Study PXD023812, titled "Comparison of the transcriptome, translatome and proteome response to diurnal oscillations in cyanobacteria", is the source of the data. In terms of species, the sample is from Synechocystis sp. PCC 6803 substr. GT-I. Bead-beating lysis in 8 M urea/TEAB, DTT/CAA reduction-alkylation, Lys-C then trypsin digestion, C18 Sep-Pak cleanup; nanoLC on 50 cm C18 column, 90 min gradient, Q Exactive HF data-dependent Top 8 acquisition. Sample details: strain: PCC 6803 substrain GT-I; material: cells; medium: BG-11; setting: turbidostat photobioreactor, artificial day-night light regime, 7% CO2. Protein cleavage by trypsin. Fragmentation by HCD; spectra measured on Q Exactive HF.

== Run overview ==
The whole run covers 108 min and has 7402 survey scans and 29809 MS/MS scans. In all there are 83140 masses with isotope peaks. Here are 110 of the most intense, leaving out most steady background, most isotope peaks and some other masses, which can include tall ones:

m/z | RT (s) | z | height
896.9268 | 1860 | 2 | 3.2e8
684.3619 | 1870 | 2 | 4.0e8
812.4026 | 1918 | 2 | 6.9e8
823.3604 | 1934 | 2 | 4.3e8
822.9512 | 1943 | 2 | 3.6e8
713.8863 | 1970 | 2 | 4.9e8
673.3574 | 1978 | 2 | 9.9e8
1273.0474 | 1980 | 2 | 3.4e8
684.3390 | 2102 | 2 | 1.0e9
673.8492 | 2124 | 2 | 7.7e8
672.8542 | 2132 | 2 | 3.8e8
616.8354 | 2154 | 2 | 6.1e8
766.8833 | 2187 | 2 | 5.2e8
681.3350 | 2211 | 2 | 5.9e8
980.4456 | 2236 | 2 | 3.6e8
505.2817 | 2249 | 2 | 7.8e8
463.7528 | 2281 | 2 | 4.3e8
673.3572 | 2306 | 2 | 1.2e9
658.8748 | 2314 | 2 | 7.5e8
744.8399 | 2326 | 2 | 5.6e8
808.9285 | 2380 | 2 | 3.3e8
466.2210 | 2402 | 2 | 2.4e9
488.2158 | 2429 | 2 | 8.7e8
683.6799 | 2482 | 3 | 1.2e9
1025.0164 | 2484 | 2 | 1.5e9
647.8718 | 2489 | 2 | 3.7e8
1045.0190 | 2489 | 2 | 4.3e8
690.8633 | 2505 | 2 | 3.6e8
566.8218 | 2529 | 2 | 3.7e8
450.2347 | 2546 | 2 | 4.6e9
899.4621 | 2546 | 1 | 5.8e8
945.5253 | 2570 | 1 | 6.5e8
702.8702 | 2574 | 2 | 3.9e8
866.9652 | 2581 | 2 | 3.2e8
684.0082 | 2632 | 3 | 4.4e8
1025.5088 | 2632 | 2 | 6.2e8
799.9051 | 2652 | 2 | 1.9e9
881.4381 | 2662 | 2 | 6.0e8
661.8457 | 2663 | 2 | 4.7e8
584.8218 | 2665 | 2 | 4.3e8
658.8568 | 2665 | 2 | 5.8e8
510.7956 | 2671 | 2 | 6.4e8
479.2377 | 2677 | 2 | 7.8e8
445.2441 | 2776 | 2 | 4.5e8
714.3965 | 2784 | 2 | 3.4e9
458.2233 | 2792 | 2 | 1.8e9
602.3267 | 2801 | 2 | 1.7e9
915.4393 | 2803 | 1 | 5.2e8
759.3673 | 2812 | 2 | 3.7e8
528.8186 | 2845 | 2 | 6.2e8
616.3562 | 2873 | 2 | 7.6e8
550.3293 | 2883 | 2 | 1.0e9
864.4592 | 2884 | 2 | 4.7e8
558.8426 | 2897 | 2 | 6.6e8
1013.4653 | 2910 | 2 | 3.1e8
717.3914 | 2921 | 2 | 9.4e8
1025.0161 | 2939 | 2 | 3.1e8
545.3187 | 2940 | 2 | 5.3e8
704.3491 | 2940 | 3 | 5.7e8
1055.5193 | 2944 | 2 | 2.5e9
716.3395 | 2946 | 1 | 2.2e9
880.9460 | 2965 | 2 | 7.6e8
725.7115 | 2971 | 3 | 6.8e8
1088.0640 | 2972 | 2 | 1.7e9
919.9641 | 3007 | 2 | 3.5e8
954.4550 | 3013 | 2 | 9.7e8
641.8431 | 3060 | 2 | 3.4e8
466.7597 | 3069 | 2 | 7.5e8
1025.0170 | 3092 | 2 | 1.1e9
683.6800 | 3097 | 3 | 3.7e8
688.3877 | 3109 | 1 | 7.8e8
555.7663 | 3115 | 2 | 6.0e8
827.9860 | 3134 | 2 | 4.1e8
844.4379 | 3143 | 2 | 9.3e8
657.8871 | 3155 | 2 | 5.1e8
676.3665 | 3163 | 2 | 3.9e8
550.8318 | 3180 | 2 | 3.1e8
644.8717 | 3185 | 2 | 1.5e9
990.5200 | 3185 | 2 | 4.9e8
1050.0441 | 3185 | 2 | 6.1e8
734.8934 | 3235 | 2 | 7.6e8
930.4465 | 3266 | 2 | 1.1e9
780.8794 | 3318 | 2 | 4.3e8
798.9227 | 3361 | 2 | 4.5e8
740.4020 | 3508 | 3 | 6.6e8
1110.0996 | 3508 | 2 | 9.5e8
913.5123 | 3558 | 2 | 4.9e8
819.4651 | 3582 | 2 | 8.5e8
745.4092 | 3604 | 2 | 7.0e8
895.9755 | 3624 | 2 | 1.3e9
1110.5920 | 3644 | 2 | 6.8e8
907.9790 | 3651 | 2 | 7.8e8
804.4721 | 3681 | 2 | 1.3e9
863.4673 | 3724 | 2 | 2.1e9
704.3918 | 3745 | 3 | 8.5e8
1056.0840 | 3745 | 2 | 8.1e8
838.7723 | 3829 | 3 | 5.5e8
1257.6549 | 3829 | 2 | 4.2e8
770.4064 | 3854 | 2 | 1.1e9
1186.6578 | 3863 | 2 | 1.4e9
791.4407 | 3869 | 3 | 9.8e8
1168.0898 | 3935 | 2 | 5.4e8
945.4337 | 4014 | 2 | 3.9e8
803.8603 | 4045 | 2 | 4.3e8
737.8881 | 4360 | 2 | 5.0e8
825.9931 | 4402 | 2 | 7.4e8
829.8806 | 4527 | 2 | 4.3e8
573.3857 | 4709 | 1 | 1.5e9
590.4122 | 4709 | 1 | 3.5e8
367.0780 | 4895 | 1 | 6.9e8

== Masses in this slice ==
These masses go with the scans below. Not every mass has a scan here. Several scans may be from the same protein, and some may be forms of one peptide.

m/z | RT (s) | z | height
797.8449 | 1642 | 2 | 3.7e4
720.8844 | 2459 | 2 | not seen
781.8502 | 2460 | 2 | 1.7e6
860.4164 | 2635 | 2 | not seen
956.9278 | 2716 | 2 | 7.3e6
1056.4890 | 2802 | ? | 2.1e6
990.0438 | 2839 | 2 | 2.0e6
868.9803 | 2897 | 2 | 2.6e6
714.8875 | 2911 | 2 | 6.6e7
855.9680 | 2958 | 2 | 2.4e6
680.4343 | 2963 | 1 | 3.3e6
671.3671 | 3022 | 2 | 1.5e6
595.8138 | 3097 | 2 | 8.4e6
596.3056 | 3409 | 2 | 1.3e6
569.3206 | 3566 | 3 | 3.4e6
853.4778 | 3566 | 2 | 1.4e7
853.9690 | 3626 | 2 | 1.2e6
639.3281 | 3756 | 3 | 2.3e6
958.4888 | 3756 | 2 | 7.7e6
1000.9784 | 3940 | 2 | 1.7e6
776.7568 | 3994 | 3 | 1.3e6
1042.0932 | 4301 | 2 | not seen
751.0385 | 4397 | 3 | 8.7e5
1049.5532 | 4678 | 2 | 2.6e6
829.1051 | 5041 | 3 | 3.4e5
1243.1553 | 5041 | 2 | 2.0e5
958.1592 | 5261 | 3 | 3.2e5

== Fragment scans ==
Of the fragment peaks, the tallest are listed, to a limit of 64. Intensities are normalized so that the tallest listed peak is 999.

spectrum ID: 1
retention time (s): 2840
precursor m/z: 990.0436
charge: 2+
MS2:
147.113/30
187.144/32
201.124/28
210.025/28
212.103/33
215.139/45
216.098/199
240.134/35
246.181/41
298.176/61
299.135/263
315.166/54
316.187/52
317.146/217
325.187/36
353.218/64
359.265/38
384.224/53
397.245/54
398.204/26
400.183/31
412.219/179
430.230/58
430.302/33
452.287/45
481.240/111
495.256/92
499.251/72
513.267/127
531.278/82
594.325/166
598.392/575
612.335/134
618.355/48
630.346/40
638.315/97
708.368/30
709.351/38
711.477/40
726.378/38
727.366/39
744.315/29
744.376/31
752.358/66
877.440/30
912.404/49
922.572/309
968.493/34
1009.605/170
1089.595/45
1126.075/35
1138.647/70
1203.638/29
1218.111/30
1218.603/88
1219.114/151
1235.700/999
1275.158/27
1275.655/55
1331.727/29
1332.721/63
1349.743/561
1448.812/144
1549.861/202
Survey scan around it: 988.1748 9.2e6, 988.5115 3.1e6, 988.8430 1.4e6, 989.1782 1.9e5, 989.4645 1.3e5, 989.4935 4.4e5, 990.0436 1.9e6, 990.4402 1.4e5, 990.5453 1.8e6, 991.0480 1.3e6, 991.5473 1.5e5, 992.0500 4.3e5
Fragment matches: 147.113 -> y1; 187.144 -> internal TI-CO; 201.124 -> internal TV; 212.103 -> internal NP; 215.139 -> internal TI; 216.098 -> b2; 240.134 -> internal PAA; 246.181 -> y2; 298.176 -> internal TIT-H2O; 299.135 -> b3-H2O; 315.166 -> internal TVN; 316.187 -> internal TIT; 317.146 -> b3; 325.187 -> internal PNI; 353.218 -> internal IPAA; 359.265 -> y3; 412.219 -> b4-H2O; 430.230 -> b4; 430.302 -> y4; 452.287 -> internal PAALV; 513.267 -> b5-H2O; 531.278 -> b5; 598.392 -> y6; 612.335 -> b6-H2O; 618.355 -> y12²⁺; 630.346 -> b6; 638.315 -> internal PESPNI; 711.477 -> y7; 726.378 -> b7-H2O; 727.366 -> b7-NH3; 922.572 -> y9; 1009.605 -> y10; 1138.647 -> y11; 1235.700 -> y12; 1331.727 -> y13-H2O; 1332.721 -> y13-NH3; 1349.743 -> y13; 1448.812 -> y14; 1549.861 -> y15
Putative peptide: SQTITVNPESPNIPAALVK (prob. 99%)

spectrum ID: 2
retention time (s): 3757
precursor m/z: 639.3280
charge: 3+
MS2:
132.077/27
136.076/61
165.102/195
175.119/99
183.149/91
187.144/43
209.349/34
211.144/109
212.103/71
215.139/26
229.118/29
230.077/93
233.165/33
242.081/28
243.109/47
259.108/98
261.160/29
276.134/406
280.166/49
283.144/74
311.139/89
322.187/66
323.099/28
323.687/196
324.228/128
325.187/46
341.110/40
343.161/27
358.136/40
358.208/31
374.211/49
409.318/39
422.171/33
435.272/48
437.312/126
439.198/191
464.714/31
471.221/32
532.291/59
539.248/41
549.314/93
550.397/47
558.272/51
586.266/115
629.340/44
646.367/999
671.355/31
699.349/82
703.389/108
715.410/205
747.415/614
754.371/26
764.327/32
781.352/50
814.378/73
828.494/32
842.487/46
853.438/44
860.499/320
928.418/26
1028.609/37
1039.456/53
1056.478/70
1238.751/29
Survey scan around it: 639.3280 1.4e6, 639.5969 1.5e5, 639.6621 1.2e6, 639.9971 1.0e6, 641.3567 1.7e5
Fragment matches: 136.076 -> immonium Y; 175.119 -> y1; 187.144 -> internal LT-CO; 212.103 -> internal PN; 215.139 -> internal LT; 229.118 -> internal LD; 230.077 -> internal DN; 233.165 -> internal FL-CO; 243.109 -> internal NQ; 259.108 -> b2-NH3; 261.160 -> internal FL; 276.134 -> b2; 283.144 -> internal YF-CO; 311.139 -> internal YF; 322.187 -> y2; 323.687 -> y5²⁺; 325.187 -> internal PNI; 343.161 -> internal LDN; 358.136 -> internal DNQ; 374.211 -> y6²⁺; 422.171 -> b3-NH3; 435.272 -> y3; 439.198 -> b3; 471.221 -> internal LDNQ; 532.291 -> y4-NH3; 539.248 -> internal YFLD; 549.314 -> y4; 558.272 -> a4; 586.266 -> b4; 629.340 -> y5-NH3; 646.367 -> y5; 671.355 -> a5; 699.349 -> b5; 747.415 -> y6; 814.378 -> b6; 842.487 -> y7-H2O; 860.499 -> y7; 928.418 -> b7; 1039.456 -> b8-NH3; 1056.478 -> b8
Putative peptide: FQYFLDNQLTPNIFR (prob. 99%)

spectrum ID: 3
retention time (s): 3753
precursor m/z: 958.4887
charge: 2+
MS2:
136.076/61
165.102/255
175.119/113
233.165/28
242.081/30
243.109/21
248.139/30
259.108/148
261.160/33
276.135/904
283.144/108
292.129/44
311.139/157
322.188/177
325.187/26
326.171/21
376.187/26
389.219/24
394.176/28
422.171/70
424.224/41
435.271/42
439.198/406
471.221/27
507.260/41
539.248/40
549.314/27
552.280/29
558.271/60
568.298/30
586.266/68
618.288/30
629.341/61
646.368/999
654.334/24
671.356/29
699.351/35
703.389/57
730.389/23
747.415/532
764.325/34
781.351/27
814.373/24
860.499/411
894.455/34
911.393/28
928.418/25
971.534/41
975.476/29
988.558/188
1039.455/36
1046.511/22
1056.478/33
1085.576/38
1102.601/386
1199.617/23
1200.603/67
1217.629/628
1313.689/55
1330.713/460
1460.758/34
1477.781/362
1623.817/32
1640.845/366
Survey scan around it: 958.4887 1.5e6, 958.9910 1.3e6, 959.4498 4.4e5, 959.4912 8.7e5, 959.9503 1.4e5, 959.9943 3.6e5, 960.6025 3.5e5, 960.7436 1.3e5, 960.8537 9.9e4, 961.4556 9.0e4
Same neutral mass as scan 2, in a different charge state and at about the same time. Recurring here: that scan's b8, y1, y2, y3, y4, y5, y6 and y7.
Fragment matches: 136.076 -> immonium Y; 175.119 -> y1; 233.165 -> internal FL-CO; 243.109 -> internal NQ; 248.139 -> a2; 259.108 -> b2-NH3; 261.160 -> internal FL; 276.135 -> b2; 283.144 -> internal YF-CO; 292.129 -> internal QY; 311.139 -> internal YF; 322.188 -> y2; 325.187 -> internal PNI; 376.187 -> internal FLD; 422.171 -> b3-NH3; 424.224 -> internal YFL; 435.271 -> y3; 439.198 -> b3; 471.221 -> internal LDNQ; 539.248 -> internal YFLD; 549.314 -> y4; 552.280 -> internal QYFL; 558.271 -> a4; 586.266 -> b4; 629.341 -> y5-NH3; 646.368 -> y5; 671.356 -> a5; 699.351 -> b5; 730.389 -> y6-NH3; 747.415 -> y6; 814.373 -> b6; 860.499 -> y7; 911.393 -> b7-NH3; 928.418 -> b7; 971.534 -> y8-NH3; 988.558 -> y8; 1039.455 -> b8-NH3; 1056.478 -> b8; 1085.576 -> y9-NH3; 1102.601 -> y9; 1199.617 -> y10-H2O; 1200.603 -> y10-NH3; 1217.629 -> y10; 1313.689 -> y11-NH3; 1330.713 -> y11; 1460.758 -> y12-NH3; 1477.781 -> y12; 1623.817 -> y13-NH3; 1640.845 -> y13
Putative peptide: FQYFLDNQLTPNIFR (prob. 99%)

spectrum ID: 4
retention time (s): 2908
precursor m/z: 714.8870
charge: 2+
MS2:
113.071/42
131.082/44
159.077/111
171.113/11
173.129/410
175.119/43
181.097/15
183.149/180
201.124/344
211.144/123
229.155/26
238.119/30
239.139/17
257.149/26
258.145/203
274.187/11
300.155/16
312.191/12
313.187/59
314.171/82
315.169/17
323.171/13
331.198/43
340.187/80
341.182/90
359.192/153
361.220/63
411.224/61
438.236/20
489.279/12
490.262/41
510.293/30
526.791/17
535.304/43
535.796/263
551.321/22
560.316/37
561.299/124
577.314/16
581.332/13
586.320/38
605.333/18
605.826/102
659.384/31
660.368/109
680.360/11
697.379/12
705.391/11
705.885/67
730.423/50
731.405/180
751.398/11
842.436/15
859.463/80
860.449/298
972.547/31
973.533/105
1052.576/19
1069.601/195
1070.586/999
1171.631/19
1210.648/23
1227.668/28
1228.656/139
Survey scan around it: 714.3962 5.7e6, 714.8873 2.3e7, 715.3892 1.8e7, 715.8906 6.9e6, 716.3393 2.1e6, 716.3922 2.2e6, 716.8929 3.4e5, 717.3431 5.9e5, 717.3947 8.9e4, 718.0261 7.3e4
Fragment matches: none made
Putative peptide: unidentified
Several fragments fit a peptide of similar m/z: SLGTPIEAVAQSVR (2+), giving 175.119 -> y1; 201.124 -> b2; 258.145 -> b3; 274.187 -> y2; 359.192 -> b4; 361.220 -> y3; 489.279 -> y4; 560.316 -> y5; 659.384 -> y6; 730.423 -> y7; 859.463 -> y8; 972.547 -> y9; 1069.601 -> y10; 1227.668 -> y12

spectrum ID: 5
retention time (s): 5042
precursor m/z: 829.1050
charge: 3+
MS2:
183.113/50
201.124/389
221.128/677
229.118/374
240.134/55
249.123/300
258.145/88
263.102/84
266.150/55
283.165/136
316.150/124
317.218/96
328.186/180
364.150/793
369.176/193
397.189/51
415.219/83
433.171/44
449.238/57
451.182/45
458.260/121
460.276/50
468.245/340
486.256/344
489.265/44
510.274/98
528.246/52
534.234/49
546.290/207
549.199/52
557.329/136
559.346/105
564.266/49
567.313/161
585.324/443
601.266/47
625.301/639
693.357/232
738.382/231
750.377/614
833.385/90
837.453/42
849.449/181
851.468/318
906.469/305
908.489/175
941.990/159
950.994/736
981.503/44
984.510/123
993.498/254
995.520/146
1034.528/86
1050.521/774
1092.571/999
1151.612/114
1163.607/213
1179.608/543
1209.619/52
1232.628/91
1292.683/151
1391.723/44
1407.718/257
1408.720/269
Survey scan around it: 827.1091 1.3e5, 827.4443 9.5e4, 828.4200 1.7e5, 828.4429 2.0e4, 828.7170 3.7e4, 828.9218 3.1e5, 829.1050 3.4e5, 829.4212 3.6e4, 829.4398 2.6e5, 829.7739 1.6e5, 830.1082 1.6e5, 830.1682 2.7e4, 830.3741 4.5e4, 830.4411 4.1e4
Fragment matches: 201.124 -> a2; 229.118 -> b2; 240.134 -> internal VSA-H2O; 258.145 -> internal VSA; 266.150 -> internal PPA; 317.218 -> y3; 328.186 -> b3; 397.189 -> internal PPAM; 415.219 -> b4; 458.260 -> a5; 468.245 -> b5-H2O; 486.256 -> b5; 489.265 -> y5; 510.274 -> internal PPAML; 528.246 -> internal PAMLD; 546.290 -> y6; 557.329 -> a6; 567.313 -> b6-H2O; 585.324 -> b6; 625.301 -> internal PPAMLD; 693.357 -> y7; 750.377 -> y8; 849.449 -> y9; 906.469 -> y10; 941.990 -> y20-H2O²⁺; 950.994 -> y20²⁺; 981.503 -> b10; 993.498 -> y11; 1050.521 -> y12; 1163.607 -> y13; 1209.619 -> b12; 1391.723 -> y15
Putative peptide: N[Deamidated]LVSAVPPAMLDLLGSGVGFGGDAVK (prob. 98%)

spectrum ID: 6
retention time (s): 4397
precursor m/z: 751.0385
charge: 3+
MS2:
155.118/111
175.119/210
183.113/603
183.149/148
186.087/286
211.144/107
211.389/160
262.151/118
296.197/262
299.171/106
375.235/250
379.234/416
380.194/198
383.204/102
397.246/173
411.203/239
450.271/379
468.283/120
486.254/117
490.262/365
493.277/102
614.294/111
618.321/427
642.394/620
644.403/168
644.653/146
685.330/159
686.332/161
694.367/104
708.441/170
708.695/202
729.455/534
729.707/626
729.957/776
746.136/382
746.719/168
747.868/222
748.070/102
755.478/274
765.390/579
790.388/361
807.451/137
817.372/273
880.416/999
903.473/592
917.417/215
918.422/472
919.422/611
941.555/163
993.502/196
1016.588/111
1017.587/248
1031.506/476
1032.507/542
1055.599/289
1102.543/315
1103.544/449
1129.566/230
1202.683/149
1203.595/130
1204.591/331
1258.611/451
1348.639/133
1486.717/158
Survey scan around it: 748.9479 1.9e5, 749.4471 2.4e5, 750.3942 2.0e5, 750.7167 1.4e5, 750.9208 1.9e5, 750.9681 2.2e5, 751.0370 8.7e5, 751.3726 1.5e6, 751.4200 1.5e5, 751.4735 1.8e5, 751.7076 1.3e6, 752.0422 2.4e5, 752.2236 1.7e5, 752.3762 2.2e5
Fragment matches: 175.119 -> y1; 262.151 -> y2; 375.235 -> y3; 380.194 -> internal LEH; 411.203 -> b3; 490.262 -> y4; 493.277 -> internal LLEH; 618.321 -> y5; 765.390 -> y6; 790.388 -> b6; 880.416 -> y7; 903.473 -> b7; 993.502 -> y8; 1129.566 -> b9; 1258.611 -> b10; 1348.639 -> y11; 1486.717 -> b12
Putative peptide: [Gln->pyro-Glu]-QWLLEHLPEEIDFQDLSR (prob. 99%)

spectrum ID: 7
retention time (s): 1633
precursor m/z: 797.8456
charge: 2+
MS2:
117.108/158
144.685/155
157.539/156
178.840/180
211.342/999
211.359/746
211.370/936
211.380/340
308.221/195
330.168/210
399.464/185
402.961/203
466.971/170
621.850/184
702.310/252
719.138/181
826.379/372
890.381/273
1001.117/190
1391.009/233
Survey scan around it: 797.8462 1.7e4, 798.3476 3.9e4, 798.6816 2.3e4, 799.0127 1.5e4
Fragment matches: 330.168 -> b3; 826.379 -> y9-CH4SO; 890.381 -> y9
Putative peptide: SLEVEM[Oxidation]PGGM[Oxidation]GDGQR (prob. 60%)

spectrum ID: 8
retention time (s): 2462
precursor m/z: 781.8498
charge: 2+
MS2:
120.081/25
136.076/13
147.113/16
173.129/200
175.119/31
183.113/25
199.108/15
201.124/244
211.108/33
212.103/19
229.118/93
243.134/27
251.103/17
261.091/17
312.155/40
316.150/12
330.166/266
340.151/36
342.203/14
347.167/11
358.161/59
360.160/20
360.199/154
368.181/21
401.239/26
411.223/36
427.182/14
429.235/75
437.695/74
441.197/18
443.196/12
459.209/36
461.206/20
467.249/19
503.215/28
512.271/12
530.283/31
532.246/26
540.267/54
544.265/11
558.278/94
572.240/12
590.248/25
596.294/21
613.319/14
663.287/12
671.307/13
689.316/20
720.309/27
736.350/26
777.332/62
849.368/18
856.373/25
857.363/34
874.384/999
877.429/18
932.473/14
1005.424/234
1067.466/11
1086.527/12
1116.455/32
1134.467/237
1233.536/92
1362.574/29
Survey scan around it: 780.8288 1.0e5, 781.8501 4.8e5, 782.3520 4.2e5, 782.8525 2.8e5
Fragment matches: 173.129 -> a2; 175.119 -> y1; 183.113 -> b2-H2O; 201.124 -> b2; 211.108 -> internal EV-H2O; 212.103 -> internal PGG; 229.118 -> internal EV; 243.134 -> internal LE; 261.091 -> internal EM; 312.155 -> b3-H2O; 330.166 -> b3; 340.151 -> internal EVE-H2O; 342.203 -> internal LEV; 358.161 -> internal EVE; 360.160 -> internal VEM; 360.199 -> y3; 401.239 -> a4; 411.223 -> b4-H2O; 429.235 -> b4; 437.695 -> y9²⁺; 503.215 -> y10²⁺; 530.283 -> a5; 532.246 -> y5; 540.267 -> b5-H2O; 558.278 -> b5; 663.287 -> y6; 671.307 -> b6-H2O; 689.316 -> b6; 720.309 -> y7; 777.332 -> y8; 856.373 -> y9-H2O; 857.363 -> y9-NH3; 874.384 -> y9; 1005.424 -> y10; 1116.455 -> y11-H2O; 1134.467 -> y11; 1233.536 -> y12; 1362.574 -> y13
Putative peptide: SLEVEMPGGMGDGQR (prob. 99%)

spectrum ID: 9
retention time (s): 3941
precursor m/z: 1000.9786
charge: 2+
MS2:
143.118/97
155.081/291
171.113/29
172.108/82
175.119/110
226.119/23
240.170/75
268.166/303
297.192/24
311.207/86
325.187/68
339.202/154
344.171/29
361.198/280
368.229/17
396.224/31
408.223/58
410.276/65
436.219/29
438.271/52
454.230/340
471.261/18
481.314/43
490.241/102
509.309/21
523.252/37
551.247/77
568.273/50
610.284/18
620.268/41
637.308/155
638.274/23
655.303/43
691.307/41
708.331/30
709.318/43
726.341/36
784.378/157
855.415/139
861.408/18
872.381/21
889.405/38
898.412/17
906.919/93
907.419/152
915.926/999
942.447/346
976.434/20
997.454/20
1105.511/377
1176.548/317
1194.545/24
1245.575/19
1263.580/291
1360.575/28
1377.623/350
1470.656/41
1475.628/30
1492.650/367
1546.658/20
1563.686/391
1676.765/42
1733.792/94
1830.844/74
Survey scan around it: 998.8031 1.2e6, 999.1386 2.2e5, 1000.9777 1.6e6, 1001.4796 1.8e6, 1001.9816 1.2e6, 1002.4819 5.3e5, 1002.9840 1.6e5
Fragment matches: 143.118 -> a2; 155.081 -> internal PG; 171.113 -> b2; 175.119 -> y1; 240.170 -> a3; 268.166 -> b3; 297.192 -> a4; 325.187 -> b4; 339.202 -> internal PGLA; 344.171 -> y2-NH3; 361.198 -> y2; 410.276 -> a5; 438.271 -> b5; 454.230 -> internal PGLAD; 481.314 -> a6; 490.241 -> y3; 509.309 -> b6; 568.273 -> internal PGLADN; 637.308 -> y4; 784.378 -> y5; 855.415 -> y6; 906.919 -> y16-H2O²⁺; 907.419 -> y16-NH3²⁺; 915.926 -> y16²⁺; 942.447 -> y7; 1105.511 -> y8; 1176.548 -> y9; 1245.575 -> y10-H2O; 1263.580 -> y10; 1377.623 -> y11; 1475.628 -> y12-NH3; 1492.650 -> y12; 1546.658 -> y13-NH3; 1563.686 -> y13; 1676.765 -> y14; 1733.792 -> y15; 1830.844 -> y16
Putative peptide: GIPGLADNSAYSAFFEWR (prob. 99%)

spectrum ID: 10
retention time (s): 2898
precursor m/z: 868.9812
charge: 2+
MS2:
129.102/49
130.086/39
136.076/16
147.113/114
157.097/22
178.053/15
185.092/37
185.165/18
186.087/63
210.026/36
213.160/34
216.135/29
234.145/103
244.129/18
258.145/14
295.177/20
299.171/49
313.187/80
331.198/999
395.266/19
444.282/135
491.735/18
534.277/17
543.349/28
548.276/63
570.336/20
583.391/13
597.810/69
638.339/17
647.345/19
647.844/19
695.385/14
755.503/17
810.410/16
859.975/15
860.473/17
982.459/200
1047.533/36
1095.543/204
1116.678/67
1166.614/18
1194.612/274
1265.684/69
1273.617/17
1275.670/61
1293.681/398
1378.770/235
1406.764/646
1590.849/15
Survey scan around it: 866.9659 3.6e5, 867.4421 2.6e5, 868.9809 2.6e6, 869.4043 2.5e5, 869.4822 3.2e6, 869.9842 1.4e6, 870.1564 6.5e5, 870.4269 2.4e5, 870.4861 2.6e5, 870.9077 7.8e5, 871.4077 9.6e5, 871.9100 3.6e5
Fragment matches: 129.102 -> y1-H2O; 130.086 -> y1-NH3; 147.113 -> y1; 157.097 -> internal PS-CO; 185.092 -> internal PS; 185.165 -> internal IV-CO; 213.160 -> internal IV; 216.135 -> y2-H2O; 234.145 -> y2; 313.187 -> y3-H2O; 331.198 -> y3; 444.282 -> y4; 491.735 -> b9²⁺; 543.349 -> y5; 548.276 -> b10²⁺; 597.810 -> b11²⁺; 638.339 -> b12-H2O²⁺; 647.345 -> b12²⁺; 647.844 -> b12²⁺ M+1; 695.385 -> b6; 755.503 -> y7; 810.410 -> b7; 859.975 -> precursor-H2O²⁺; 860.473 -> precursor-NH3²⁺; 982.459 -> b9; 1095.543 -> b10; 1166.614 -> a11; 1194.612 -> b11; 1265.684 -> a12; 1275.670 -> b12-H2O; 1293.681 -> b12; 1378.770 -> a13; 1406.764 -> b13; 1590.849 -> b15
Putative peptide: [Gln->pyro-Glu]-QNVTLRDGDIVVIPSK (prob. 99%)

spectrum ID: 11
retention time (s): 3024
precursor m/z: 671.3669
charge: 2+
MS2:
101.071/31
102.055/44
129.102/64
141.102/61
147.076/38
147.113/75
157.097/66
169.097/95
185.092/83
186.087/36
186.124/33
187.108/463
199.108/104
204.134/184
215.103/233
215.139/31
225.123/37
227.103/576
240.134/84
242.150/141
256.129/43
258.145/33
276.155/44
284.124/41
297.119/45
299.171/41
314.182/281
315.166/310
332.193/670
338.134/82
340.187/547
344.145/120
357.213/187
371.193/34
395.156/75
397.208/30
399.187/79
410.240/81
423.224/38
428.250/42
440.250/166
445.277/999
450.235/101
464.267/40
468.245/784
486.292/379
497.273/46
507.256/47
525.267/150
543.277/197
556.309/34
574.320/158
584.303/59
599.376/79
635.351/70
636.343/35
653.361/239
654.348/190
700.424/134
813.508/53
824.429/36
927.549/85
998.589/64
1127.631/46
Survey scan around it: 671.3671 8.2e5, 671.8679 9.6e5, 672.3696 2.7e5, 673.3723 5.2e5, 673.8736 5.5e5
Fragment matches: 102.055 -> immonium E; 129.102 -> y1-H2O; 147.113 -> y1; 187.108 -> a2; 215.103 -> b2; 258.145 -> y2-H2O; 276.155 -> y2; 344.145 -> b3; 486.292 -> y4; 599.376 -> y5; 700.424 -> y6; 813.508 -> y7; 927.549 -> y8; 998.589 -> y9; 1127.631 -> y10
Putative peptide: DVEANLTLPLEK (prob. 99%)

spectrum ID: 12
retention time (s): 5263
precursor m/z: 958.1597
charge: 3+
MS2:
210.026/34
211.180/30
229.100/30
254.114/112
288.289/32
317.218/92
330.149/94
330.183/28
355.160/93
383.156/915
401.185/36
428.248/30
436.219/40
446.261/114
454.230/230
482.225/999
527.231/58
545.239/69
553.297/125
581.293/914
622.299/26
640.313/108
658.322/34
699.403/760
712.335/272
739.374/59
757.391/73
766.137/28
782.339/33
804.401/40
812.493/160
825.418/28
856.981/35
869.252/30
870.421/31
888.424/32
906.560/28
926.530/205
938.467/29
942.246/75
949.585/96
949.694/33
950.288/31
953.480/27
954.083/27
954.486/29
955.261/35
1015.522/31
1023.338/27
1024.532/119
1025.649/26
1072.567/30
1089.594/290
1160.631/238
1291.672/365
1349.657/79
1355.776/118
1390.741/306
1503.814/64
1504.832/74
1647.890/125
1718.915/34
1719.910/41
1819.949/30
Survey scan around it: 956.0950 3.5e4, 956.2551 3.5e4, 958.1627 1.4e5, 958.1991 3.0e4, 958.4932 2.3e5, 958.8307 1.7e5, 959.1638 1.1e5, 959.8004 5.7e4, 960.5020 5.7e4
Fragment matches: 229.100 -> internal PM; 254.114 -> b3; 317.218 -> y3; 330.149 -> internal PMT; 330.183 -> internal VVM; 355.160 -> a4; 383.156 -> b4; 401.185 -> internal PMTA; 428.248 -> y4-H2O; 446.261 -> y4; 454.230 -> a5; 482.225 -> b5; 545.239 -> internal PMTAGS; 553.297 -> a6; 581.293 -> b6; 699.403 -> y7; 712.335 -> b7; 812.493 -> y8; 825.418 -> b8; 926.530 -> y9; 1015.522 -> y20-H2O²⁺; 1024.532 -> y20²⁺; 1072.567 -> y10-NH3; 1089.594 -> y10; 1160.631 -> y11; 1291.672 -> y12; 1390.741 -> y13; 1503.814 -> y14; 1647.890 -> y16; 1718.915 -> y17; 1719.910 -> y17 M+1; 1819.949 -> y18
Putative peptide: VN[Ammonia-loss]GEVVMLPMTAGSIVMAYNLPGVEGLK (prob. 70%)

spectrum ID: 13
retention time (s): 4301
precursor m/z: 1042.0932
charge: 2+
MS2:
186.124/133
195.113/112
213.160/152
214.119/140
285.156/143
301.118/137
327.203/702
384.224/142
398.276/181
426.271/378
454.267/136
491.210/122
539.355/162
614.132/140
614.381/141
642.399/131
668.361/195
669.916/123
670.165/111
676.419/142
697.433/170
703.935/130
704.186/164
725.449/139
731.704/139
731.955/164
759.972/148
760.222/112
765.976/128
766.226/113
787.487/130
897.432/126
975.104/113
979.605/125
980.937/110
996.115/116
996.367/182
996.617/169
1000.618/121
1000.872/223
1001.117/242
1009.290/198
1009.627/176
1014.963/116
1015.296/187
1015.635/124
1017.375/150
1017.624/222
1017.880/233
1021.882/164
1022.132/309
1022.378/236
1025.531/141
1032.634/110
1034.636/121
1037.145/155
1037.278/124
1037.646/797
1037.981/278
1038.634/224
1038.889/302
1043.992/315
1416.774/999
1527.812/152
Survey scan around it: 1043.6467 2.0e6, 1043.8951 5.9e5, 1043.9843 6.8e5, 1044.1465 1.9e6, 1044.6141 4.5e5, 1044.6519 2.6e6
Fragment matches: 213.160 -> b2; 327.203 -> b3; 398.276 -> a4; 426.271 -> b4; 539.355 -> b5; 1416.774 -> y14; 1527.812 -> y15-NH3
Putative peptide: VLNVLQPGSLFGELALVDAK (prob. 65%)

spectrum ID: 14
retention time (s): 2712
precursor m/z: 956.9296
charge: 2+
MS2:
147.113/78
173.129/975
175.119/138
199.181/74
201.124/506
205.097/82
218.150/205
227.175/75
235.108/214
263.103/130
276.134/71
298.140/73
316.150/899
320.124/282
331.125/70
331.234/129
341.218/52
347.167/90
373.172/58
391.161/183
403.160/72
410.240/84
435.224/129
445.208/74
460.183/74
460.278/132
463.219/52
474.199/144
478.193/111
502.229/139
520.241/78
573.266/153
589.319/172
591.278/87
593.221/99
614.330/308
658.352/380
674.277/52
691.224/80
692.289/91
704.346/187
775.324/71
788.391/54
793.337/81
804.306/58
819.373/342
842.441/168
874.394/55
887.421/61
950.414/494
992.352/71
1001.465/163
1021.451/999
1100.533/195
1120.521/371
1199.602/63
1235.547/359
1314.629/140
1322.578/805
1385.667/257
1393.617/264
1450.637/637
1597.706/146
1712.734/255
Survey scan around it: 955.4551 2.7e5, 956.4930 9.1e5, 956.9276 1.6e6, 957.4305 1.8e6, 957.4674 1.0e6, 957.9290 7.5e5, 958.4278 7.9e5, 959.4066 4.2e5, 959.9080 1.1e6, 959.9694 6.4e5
Fragment matches: 147.113 -> y1; 173.129 -> a2; 201.124 -> b2; 205.097 -> internal FG; 218.150 -> y2; 235.108 -> internal DF-CO; 263.103 -> internal DF; 276.134 -> internal FGA; 298.140 -> b3-H2O; 316.150 -> b3; 320.124 -> internal DFG; 331.125 -> internal GASD; 331.234 -> y3; 373.172 -> internal ASDV; 391.161 -> internal DFGA; 435.224 -> a4; 445.208 -> b4-H2O; 460.278 -> y4; 463.219 -> b4; 502.229 -> b5-H2O; 520.241 -> b5; 573.266 -> b6-H2O; 589.319 -> y5; 591.278 -> b6; 704.346 -> y6; 775.324 -> b8-H2O; 793.337 -> b8; 819.373 -> y7; 874.394 -> b9-H2O; 950.414 -> y8; 1021.451 -> y9; 1120.521 -> y10; 1235.547 -> y11; 1322.578 -> y12; 1393.617 -> y13; 1450.637 -> y14; 1597.706 -> y15; 1712.734 -> y16
Putative peptide: TVDFGASDVAMDDEEIAK (prob. 99%)

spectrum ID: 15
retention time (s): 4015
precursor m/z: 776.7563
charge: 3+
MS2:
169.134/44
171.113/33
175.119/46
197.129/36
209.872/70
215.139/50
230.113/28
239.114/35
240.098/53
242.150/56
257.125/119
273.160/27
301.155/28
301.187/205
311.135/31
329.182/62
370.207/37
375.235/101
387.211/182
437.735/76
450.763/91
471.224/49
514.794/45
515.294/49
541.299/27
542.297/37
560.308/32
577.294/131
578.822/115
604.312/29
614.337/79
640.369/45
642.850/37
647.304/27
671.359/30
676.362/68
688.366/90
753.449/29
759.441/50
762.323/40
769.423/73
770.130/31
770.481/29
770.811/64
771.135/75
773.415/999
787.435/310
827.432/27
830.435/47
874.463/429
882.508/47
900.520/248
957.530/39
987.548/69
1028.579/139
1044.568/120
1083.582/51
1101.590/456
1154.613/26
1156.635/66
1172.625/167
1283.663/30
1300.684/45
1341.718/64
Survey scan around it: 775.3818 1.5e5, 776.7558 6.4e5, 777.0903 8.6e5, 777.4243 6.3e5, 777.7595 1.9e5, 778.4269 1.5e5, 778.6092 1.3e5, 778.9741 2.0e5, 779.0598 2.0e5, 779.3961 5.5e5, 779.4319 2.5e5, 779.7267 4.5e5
Fragment matches: 169.134 -> internal PV-CO; 171.113 -> internal GL; 175.119 -> y1; 197.129 -> internal PV; 215.139 -> internal TL; 230.113 -> internal TQ; 242.150 -> internal IQ; 257.125 -> internal QQ; 329.182 -> internal TQV; 370.207 -> internal IQQ; 375.235 -> y3; 387.211 -> y7²⁺; 437.735 -> y8²⁺; 541.299 -> internal PTLTQ; 542.297 -> b5-H2O; 560.308 -> b5; 577.294 -> y5; 640.369 -> internal PTLTQV; 676.362 -> y6; 688.366 -> b6; 759.441 -> a7; 769.423 -> b7-H2O; 773.415 -> y7; 787.435 -> b7; 874.463 -> y8; 882.508 -> b8-H2O; 900.520 -> b8; 987.548 -> y9; 1028.579 -> b9; 1044.568 -> y10; 1083.582 -> y11-H2O; 1101.590 -> y11; 1154.613 -> y12-H2O; 1156.635 -> b10; 1172.625 -> y12; 1283.663 -> y13-NH3; 1300.684 -> y13; 1341.718 -> b13
Putative peptide: FPTLTQVIQQAGGLTPVSDISR (prob. 98%)

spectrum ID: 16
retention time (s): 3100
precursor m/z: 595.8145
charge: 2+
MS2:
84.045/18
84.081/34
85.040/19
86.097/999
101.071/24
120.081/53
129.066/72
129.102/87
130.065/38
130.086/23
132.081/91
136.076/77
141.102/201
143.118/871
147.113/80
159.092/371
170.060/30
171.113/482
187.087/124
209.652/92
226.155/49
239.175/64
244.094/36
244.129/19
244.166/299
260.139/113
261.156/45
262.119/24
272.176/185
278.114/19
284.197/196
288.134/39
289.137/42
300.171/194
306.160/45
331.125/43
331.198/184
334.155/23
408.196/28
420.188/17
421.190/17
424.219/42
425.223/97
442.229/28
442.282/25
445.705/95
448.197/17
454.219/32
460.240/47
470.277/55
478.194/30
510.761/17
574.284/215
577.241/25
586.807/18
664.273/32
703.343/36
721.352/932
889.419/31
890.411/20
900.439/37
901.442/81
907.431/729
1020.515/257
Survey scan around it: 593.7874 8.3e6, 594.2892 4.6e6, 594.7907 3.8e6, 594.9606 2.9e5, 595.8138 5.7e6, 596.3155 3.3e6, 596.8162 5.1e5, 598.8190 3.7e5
Fragment matches: 84.045 -> immonium E-H2O; 84.081 -> immonium K-NH3; 86.097 -> immonium L/I; 120.081 -> immonium F; 129.102 -> y1-H2O; 130.086 -> y1-NH3; 143.118 -> a2; 147.113 -> y1; 159.092 -> immonium W; 171.113 -> b2; 226.155 -> y2-H2O; 244.094 -> internal NE; 244.166 -> y2; 262.119 -> internal FN; 272.176 -> internal LW-CO; 284.197 -> b3; 300.171 -> internal LW; 306.160 -> internal WF-CO; 331.125 -> internal NES; 331.198 -> y3; 334.155 -> internal WF; 442.229 -> y4-H2O; 442.282 -> a4; 445.705 -> y7-NH3²⁺; 448.197 -> internal WFN; 454.219 -> y7²⁺; 460.240 -> y4; 470.277 -> b4; 478.194 -> internal FNES; 510.761 -> y8²⁺; 574.284 -> y5; 577.241 -> internal WFNE; 586.807 -> precursor-H2O²⁺; 703.343 -> y6-H2O; 721.352 -> y6; 889.419 -> y7-H2O; 890.411 -> y7-NH3; 907.431 -> y7; 1020.515 -> y8
Putative peptide: GILWFNESPK (prob. 99%)

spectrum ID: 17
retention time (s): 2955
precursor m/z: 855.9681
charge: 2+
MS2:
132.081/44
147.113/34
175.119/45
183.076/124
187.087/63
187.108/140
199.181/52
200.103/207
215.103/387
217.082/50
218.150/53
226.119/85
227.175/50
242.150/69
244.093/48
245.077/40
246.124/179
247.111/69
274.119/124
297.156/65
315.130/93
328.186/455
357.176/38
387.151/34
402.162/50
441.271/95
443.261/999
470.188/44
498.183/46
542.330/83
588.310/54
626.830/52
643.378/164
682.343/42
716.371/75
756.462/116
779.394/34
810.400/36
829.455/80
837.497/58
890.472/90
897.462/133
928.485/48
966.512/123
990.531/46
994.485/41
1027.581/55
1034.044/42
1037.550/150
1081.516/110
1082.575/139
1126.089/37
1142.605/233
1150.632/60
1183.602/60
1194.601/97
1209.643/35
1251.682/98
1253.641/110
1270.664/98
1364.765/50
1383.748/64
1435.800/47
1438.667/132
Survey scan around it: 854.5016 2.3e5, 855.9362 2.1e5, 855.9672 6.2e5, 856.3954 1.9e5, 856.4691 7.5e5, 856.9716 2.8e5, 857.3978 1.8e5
Fragment matches: 147.113 -> y1; 187.108 -> a2; 199.181 -> internal IL-CO; 200.103 -> internal QA; 215.103 -> b2; 218.150 -> y2; 226.119 -> internal PQ; 227.175 -> internal IL; 242.150 -> internal LQ; 244.093 -> internal QN[Deamidated]; 297.156 -> internal PQA; 328.186 -> b3; 357.176 -> internal LQN[Deamidated]; 387.151 -> internal N[Deamidated]GDV; 441.271 -> b4; 443.261 -> y4; 542.330 -> y5; 626.830 -> y12-H2O²⁺; 643.378 -> y6; 756.462 -> y7; 1027.581 -> y10; 1142.605 -> y11; 1253.641 -> y12-NH3; 1270.664 -> y12; 1383.748 -> y13
Putative peptide: DVILQN[Deamidated]GDVITVPQAK (prob. 99%)

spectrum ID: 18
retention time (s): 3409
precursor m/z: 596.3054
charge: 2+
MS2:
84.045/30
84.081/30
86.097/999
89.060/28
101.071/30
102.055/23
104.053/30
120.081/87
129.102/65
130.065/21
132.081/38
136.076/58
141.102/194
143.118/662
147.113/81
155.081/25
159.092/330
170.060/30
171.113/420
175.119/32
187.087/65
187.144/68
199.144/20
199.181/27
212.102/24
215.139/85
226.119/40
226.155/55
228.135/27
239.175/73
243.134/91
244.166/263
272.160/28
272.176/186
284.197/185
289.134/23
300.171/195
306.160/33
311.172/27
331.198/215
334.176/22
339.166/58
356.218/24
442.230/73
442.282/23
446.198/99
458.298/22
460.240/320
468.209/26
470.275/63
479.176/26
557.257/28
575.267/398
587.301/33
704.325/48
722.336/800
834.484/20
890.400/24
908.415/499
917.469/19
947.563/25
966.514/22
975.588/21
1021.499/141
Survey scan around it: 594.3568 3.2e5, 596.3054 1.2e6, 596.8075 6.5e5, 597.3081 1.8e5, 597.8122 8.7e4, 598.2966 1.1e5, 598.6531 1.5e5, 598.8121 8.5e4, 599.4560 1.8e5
Compared with scan 16, this peptide measures about 0.98 Da heavier. Recurring here: that scan's b2, b3, b4, y1, y2, y3 and y4. Shifted by that mass: scan 16's y5 to 575.267, y6 to 722.336, y7 to 908.415, y8 to 1021.499.
Fragment matches: 84.045 -> immonium E-H2O; 84.081 -> immonium K-NH3; 86.097 -> immonium L/I; 102.055 -> immonium E; 120.081 -> immonium F; 129.102 -> y1-H2O; 143.118 -> a2; 147.113 -> y1; 159.092 -> immonium W; 171.113 -> b2; 226.155 -> y2-H2O; 244.166 -> y2; 272.176 -> internal LW-CO; 284.197 -> b3; 300.171 -> internal LW; 331.198 -> y3; 442.230 -> y4-H2O; 442.282 -> a4; 446.198 -> y7-NH3²⁺; 460.240 -> y4; 470.275 -> b4; 479.176 -> internal FN[Deamidated]ES; 557.257 -> y5-H2O; 575.267 -> y5; 587.301 -> precursor-H2O²⁺; 704.325 -> y6-H2O; 722.336 -> y6; 890.400 -> y7-H2O; 908.415 -> y7; 1021.499 -> y8
Putative peptide: GILWFN[Deamidated]ESPK (prob. 99%)

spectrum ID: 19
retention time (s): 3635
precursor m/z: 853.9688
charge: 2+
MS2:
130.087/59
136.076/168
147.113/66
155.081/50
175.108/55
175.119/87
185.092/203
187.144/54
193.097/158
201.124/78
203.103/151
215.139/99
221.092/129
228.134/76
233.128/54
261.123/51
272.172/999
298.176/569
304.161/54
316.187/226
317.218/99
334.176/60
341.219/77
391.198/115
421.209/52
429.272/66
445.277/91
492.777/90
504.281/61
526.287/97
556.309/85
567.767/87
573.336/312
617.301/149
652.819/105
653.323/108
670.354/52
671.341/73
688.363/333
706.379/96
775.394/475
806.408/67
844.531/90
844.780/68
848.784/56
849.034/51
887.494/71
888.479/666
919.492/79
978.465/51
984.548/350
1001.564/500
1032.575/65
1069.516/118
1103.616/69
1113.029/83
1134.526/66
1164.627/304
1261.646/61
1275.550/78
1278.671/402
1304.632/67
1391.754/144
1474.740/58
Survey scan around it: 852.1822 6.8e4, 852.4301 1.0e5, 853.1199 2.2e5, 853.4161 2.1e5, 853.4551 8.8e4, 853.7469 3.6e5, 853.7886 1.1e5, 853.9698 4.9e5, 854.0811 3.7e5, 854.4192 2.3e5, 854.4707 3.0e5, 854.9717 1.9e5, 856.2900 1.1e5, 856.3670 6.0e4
Fragment matches: 130.087 -> y1-NH3; 136.076 -> immonium Y; 147.113 -> y1; 175.108 -> a2; 185.092 -> b2-H2O; 187.144 -> internal TL-CO; 201.124 -> internal LS; 203.103 -> b2; 215.139 -> internal TL; 228.134 -> internal LN; 298.176 -> b3-H2O; 316.187 -> b3; 317.218 -> y3; 341.219 -> internal LLN; 391.198 -> internal LNY; 429.272 -> b4; 445.277 -> y4; 492.777 -> y9-NH3²⁺; 504.281 -> internal LLNY; 526.287 -> b5-NH3; 556.309 -> y5-NH3; 573.336 -> y5; 671.341 -> y6-NH3; 688.363 -> y6; 706.379 -> b6; 775.394 -> y7; 888.479 -> y8; 1001.564 -> y9; 1164.627 -> y10; 1261.646 -> y11-NH3; 1278.671 -> y11; 1391.754 -> y12
Putative peptide: TTLLNYILSN[Deamidated]QQGLK (prob. 98%)

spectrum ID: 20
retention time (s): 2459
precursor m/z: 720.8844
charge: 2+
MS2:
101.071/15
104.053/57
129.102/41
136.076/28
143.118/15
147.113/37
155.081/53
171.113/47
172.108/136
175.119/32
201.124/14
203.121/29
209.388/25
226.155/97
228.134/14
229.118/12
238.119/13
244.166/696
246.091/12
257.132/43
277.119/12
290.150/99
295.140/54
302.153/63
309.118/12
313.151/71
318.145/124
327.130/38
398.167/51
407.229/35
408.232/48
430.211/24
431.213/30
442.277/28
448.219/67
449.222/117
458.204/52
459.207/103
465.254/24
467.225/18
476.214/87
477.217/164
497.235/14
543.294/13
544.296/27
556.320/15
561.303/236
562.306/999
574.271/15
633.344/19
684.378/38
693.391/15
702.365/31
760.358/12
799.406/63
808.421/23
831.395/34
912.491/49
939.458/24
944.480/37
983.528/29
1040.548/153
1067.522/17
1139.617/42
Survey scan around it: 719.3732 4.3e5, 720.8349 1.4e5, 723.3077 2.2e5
Fragment matches: 101.071 -> immonium Q; 104.053 -> immonium M; 143.118 -> a2; 171.113 -> b2; 175.119 -> y1; 302.153 -> b3; 442.277 -> y4; 556.320 -> y5; 684.378 -> y6; 799.406 -> y7; 912.491 -> y8; 983.528 -> y9; 1040.548 -> y10; 1139.617 -> y11
Putative peptide: VAMVGALN[Deamidated]QNPGLR (prob. 90%)

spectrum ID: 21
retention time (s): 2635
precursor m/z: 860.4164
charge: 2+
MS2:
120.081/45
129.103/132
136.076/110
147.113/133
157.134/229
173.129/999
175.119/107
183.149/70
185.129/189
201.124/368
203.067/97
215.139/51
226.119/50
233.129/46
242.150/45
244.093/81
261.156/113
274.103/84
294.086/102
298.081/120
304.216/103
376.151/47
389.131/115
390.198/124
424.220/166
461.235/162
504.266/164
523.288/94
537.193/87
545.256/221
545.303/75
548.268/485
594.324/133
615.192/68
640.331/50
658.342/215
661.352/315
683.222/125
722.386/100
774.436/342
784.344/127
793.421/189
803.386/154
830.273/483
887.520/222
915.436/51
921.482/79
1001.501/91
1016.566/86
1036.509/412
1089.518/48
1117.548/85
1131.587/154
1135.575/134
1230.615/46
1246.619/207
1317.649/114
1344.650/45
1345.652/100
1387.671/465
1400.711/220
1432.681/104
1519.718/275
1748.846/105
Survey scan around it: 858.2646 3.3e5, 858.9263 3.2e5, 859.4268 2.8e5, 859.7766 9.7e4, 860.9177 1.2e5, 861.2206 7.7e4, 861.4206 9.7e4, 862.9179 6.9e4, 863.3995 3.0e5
Fragment matches: 129.103 -> y1-H2O; 147.113 -> y1; 173.129 -> a2; 201.124 -> b2; 274.103 -> internal SDA; 389.131 -> internal SDAD; 390.198 -> y3; 461.235 -> y4; 548.268 -> y5; 661.352 -> y6; 774.436 -> y7; 887.520 -> y8; 1016.566 -> y9; 1131.587 -> y10; 1246.619 -> y11; 1317.649 -> y12; 1432.681 -> y13; 1519.718 -> y14
Putative peptide: SISDADDEILLSANEK (prob. 99%)

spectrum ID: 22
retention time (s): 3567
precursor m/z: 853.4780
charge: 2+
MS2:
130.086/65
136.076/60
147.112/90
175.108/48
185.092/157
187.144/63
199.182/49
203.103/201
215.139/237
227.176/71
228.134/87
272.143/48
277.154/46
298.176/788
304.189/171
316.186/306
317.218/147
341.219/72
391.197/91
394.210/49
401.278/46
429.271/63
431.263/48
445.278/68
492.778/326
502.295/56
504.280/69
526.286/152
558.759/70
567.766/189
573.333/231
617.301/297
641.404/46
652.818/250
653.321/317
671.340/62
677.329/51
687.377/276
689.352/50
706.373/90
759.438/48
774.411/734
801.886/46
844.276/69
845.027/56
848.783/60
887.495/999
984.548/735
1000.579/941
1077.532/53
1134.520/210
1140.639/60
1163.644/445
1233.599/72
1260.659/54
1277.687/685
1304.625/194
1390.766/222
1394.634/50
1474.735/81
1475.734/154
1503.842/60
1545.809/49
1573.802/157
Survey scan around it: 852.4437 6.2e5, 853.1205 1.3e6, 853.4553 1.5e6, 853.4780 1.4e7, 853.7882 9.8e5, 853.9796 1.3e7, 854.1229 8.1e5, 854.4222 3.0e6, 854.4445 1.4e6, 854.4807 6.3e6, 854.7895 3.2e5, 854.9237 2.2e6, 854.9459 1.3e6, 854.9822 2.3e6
Against scan 19, the neutral mass is about 0.98 Da lighter. Recurring here: scan 19's b2, b3, b4, b6, y1, y3, y4 and y5. Moved by the same mass: scan 19's y6 to 687.377, y7 to 774.411, y8 to 887.495, y9 to 1000.579, y10 to 1163.644.
Fragment matches: 130.086 -> y1-NH3; 136.076 -> immonium Y; 147.112 -> y1; 175.108 -> a2; 185.092 -> b2-H2O; 187.144 -> internal TL-CO; 199.182 -> internal LL-CO; 203.103 -> b2; 215.139 -> internal TL; 227.176 -> internal LL; 228.134 -> internal LN; 277.154 -> internal YI; 298.176 -> b3-H2O; 316.186 -> b3; 317.218 -> y3; 341.219 -> internal LLN; 391.197 -> internal LNY; 401.278 -> a4; 429.271 -> b4; 445.278 -> y4; 504.280 -> internal LLNY; 526.286 -> b5-NH3; 573.333 -> y5; 687.377 -> y6; 689.352 -> b6-NH3; 706.373 -> b6; 774.411 -> y7; 887.495 -> y8; 1000.579 -> y9; 1163.644 -> y10; 1260.659 -> y11-NH3; 1277.687 -> y11; 1390.766 -> y12; 1503.842 -> y13
Putative peptide: TTLLNYILSNQQGLK (prob. 99%)

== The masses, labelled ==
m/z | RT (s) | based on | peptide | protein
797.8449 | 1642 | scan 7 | SLEVEM[Oxidation]PGGM[Oxidation]GDGQR (uncertain) | dnaJ2, if the peptide is right
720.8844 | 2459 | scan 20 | VAMVGALN[Deamidated]QNPGLR | gst1
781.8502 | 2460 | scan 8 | SLEVEMPGGMGDGQR | dnaJ2
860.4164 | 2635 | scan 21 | SISDADDEILLSANEK | bicA
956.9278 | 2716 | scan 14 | TVDFGASDVAMDDEEIAK | pstS
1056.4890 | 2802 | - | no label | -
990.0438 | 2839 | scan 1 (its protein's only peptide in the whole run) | SQTITVNPESPNIPAALVK | Slr0890 protein (P73579) (rests on one peptide)
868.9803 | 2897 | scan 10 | [Gln->pyro-Glu]-QNVTLRDGDIVVIPSK | gumB
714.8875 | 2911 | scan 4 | no label | -
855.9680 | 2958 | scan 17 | DVILQN[Deamidated]GDVITVPQAK | gumB
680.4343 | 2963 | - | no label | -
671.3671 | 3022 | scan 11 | DVEANLTLPLEK | dnaJ2
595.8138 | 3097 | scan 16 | GILWFNESPK | 47 kD protein (P74756)
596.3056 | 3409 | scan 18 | GILWFN[Deamidated]ESPK | 47 kD protein (P74756)
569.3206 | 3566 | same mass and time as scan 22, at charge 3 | TTLLNYILSNQQGLK | 47 kD protein (P74756)
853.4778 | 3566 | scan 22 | TTLLNYILSNQQGLK | 47 kD protein (P74756)
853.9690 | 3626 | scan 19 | TTLLNYILSN[Deamidated]QQGLK | 47 kD protein (P74756)
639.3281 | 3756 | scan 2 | FQYFLDNQLTPNIFR | 47 kD protein (P74756)
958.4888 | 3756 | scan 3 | FQYFLDNQLTPNIFR | 47 kD protein (P74756)
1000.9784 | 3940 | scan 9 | GIPGLADNSAYSAFFEWR | gst1
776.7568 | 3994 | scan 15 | FPTLTQVIQQAGGLTPVSDISR | gumB
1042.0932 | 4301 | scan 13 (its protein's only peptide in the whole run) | VLNVLQPGSLFGELALVDAK (uncertain) | Slr0842 protein (Q55427), if the peptide is right (rests on one peptide)
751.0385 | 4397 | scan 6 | [Gln->pyro-Glu]-QWLLEHLPEEIDFQDLSR | gcvT
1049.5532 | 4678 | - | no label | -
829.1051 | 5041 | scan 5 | N[Deamidated]LVSAVPPAMLDLLGSGVGFGGDAVK | gst1
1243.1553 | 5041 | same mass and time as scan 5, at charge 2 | N[Deamidated]LVSAVPPAMLDLLGSGVGFGGDAVK | gst1
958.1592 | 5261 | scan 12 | VN[Ammonia-loss]GEVVMLPMTAGSIVMAYNLPGVEGLK (uncertain) | pstS, if the peptide is right

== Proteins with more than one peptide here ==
- Scans 2, 3, 16, 18, 19 and 22: 3 peptides of 47 kD protein (slr0609, P74756). These scans cover residues 35-49, 297-311 and 314-323 of its 383 residues.
- Scans 5, 9 and 20: 3 peptides of Glutathione S-transferase (gst1, P74665). These scans cover residues 107-120, 134-159 and 219-236 of its 271 residues.
- Scans 8 and 11: 2 peptides of Chaperone protein DnaJ 2 (dnaJ2, P73097). These scans cover residues 139-150 and 166-180 of its 307 residues. Scan 7 may belong here too.
- Scans 10, 15 and 17: 3 peptides of GumB protein (gumB, P73198). These scans cover residues 162-183, 212-227 and 352-367 of its 504 residues.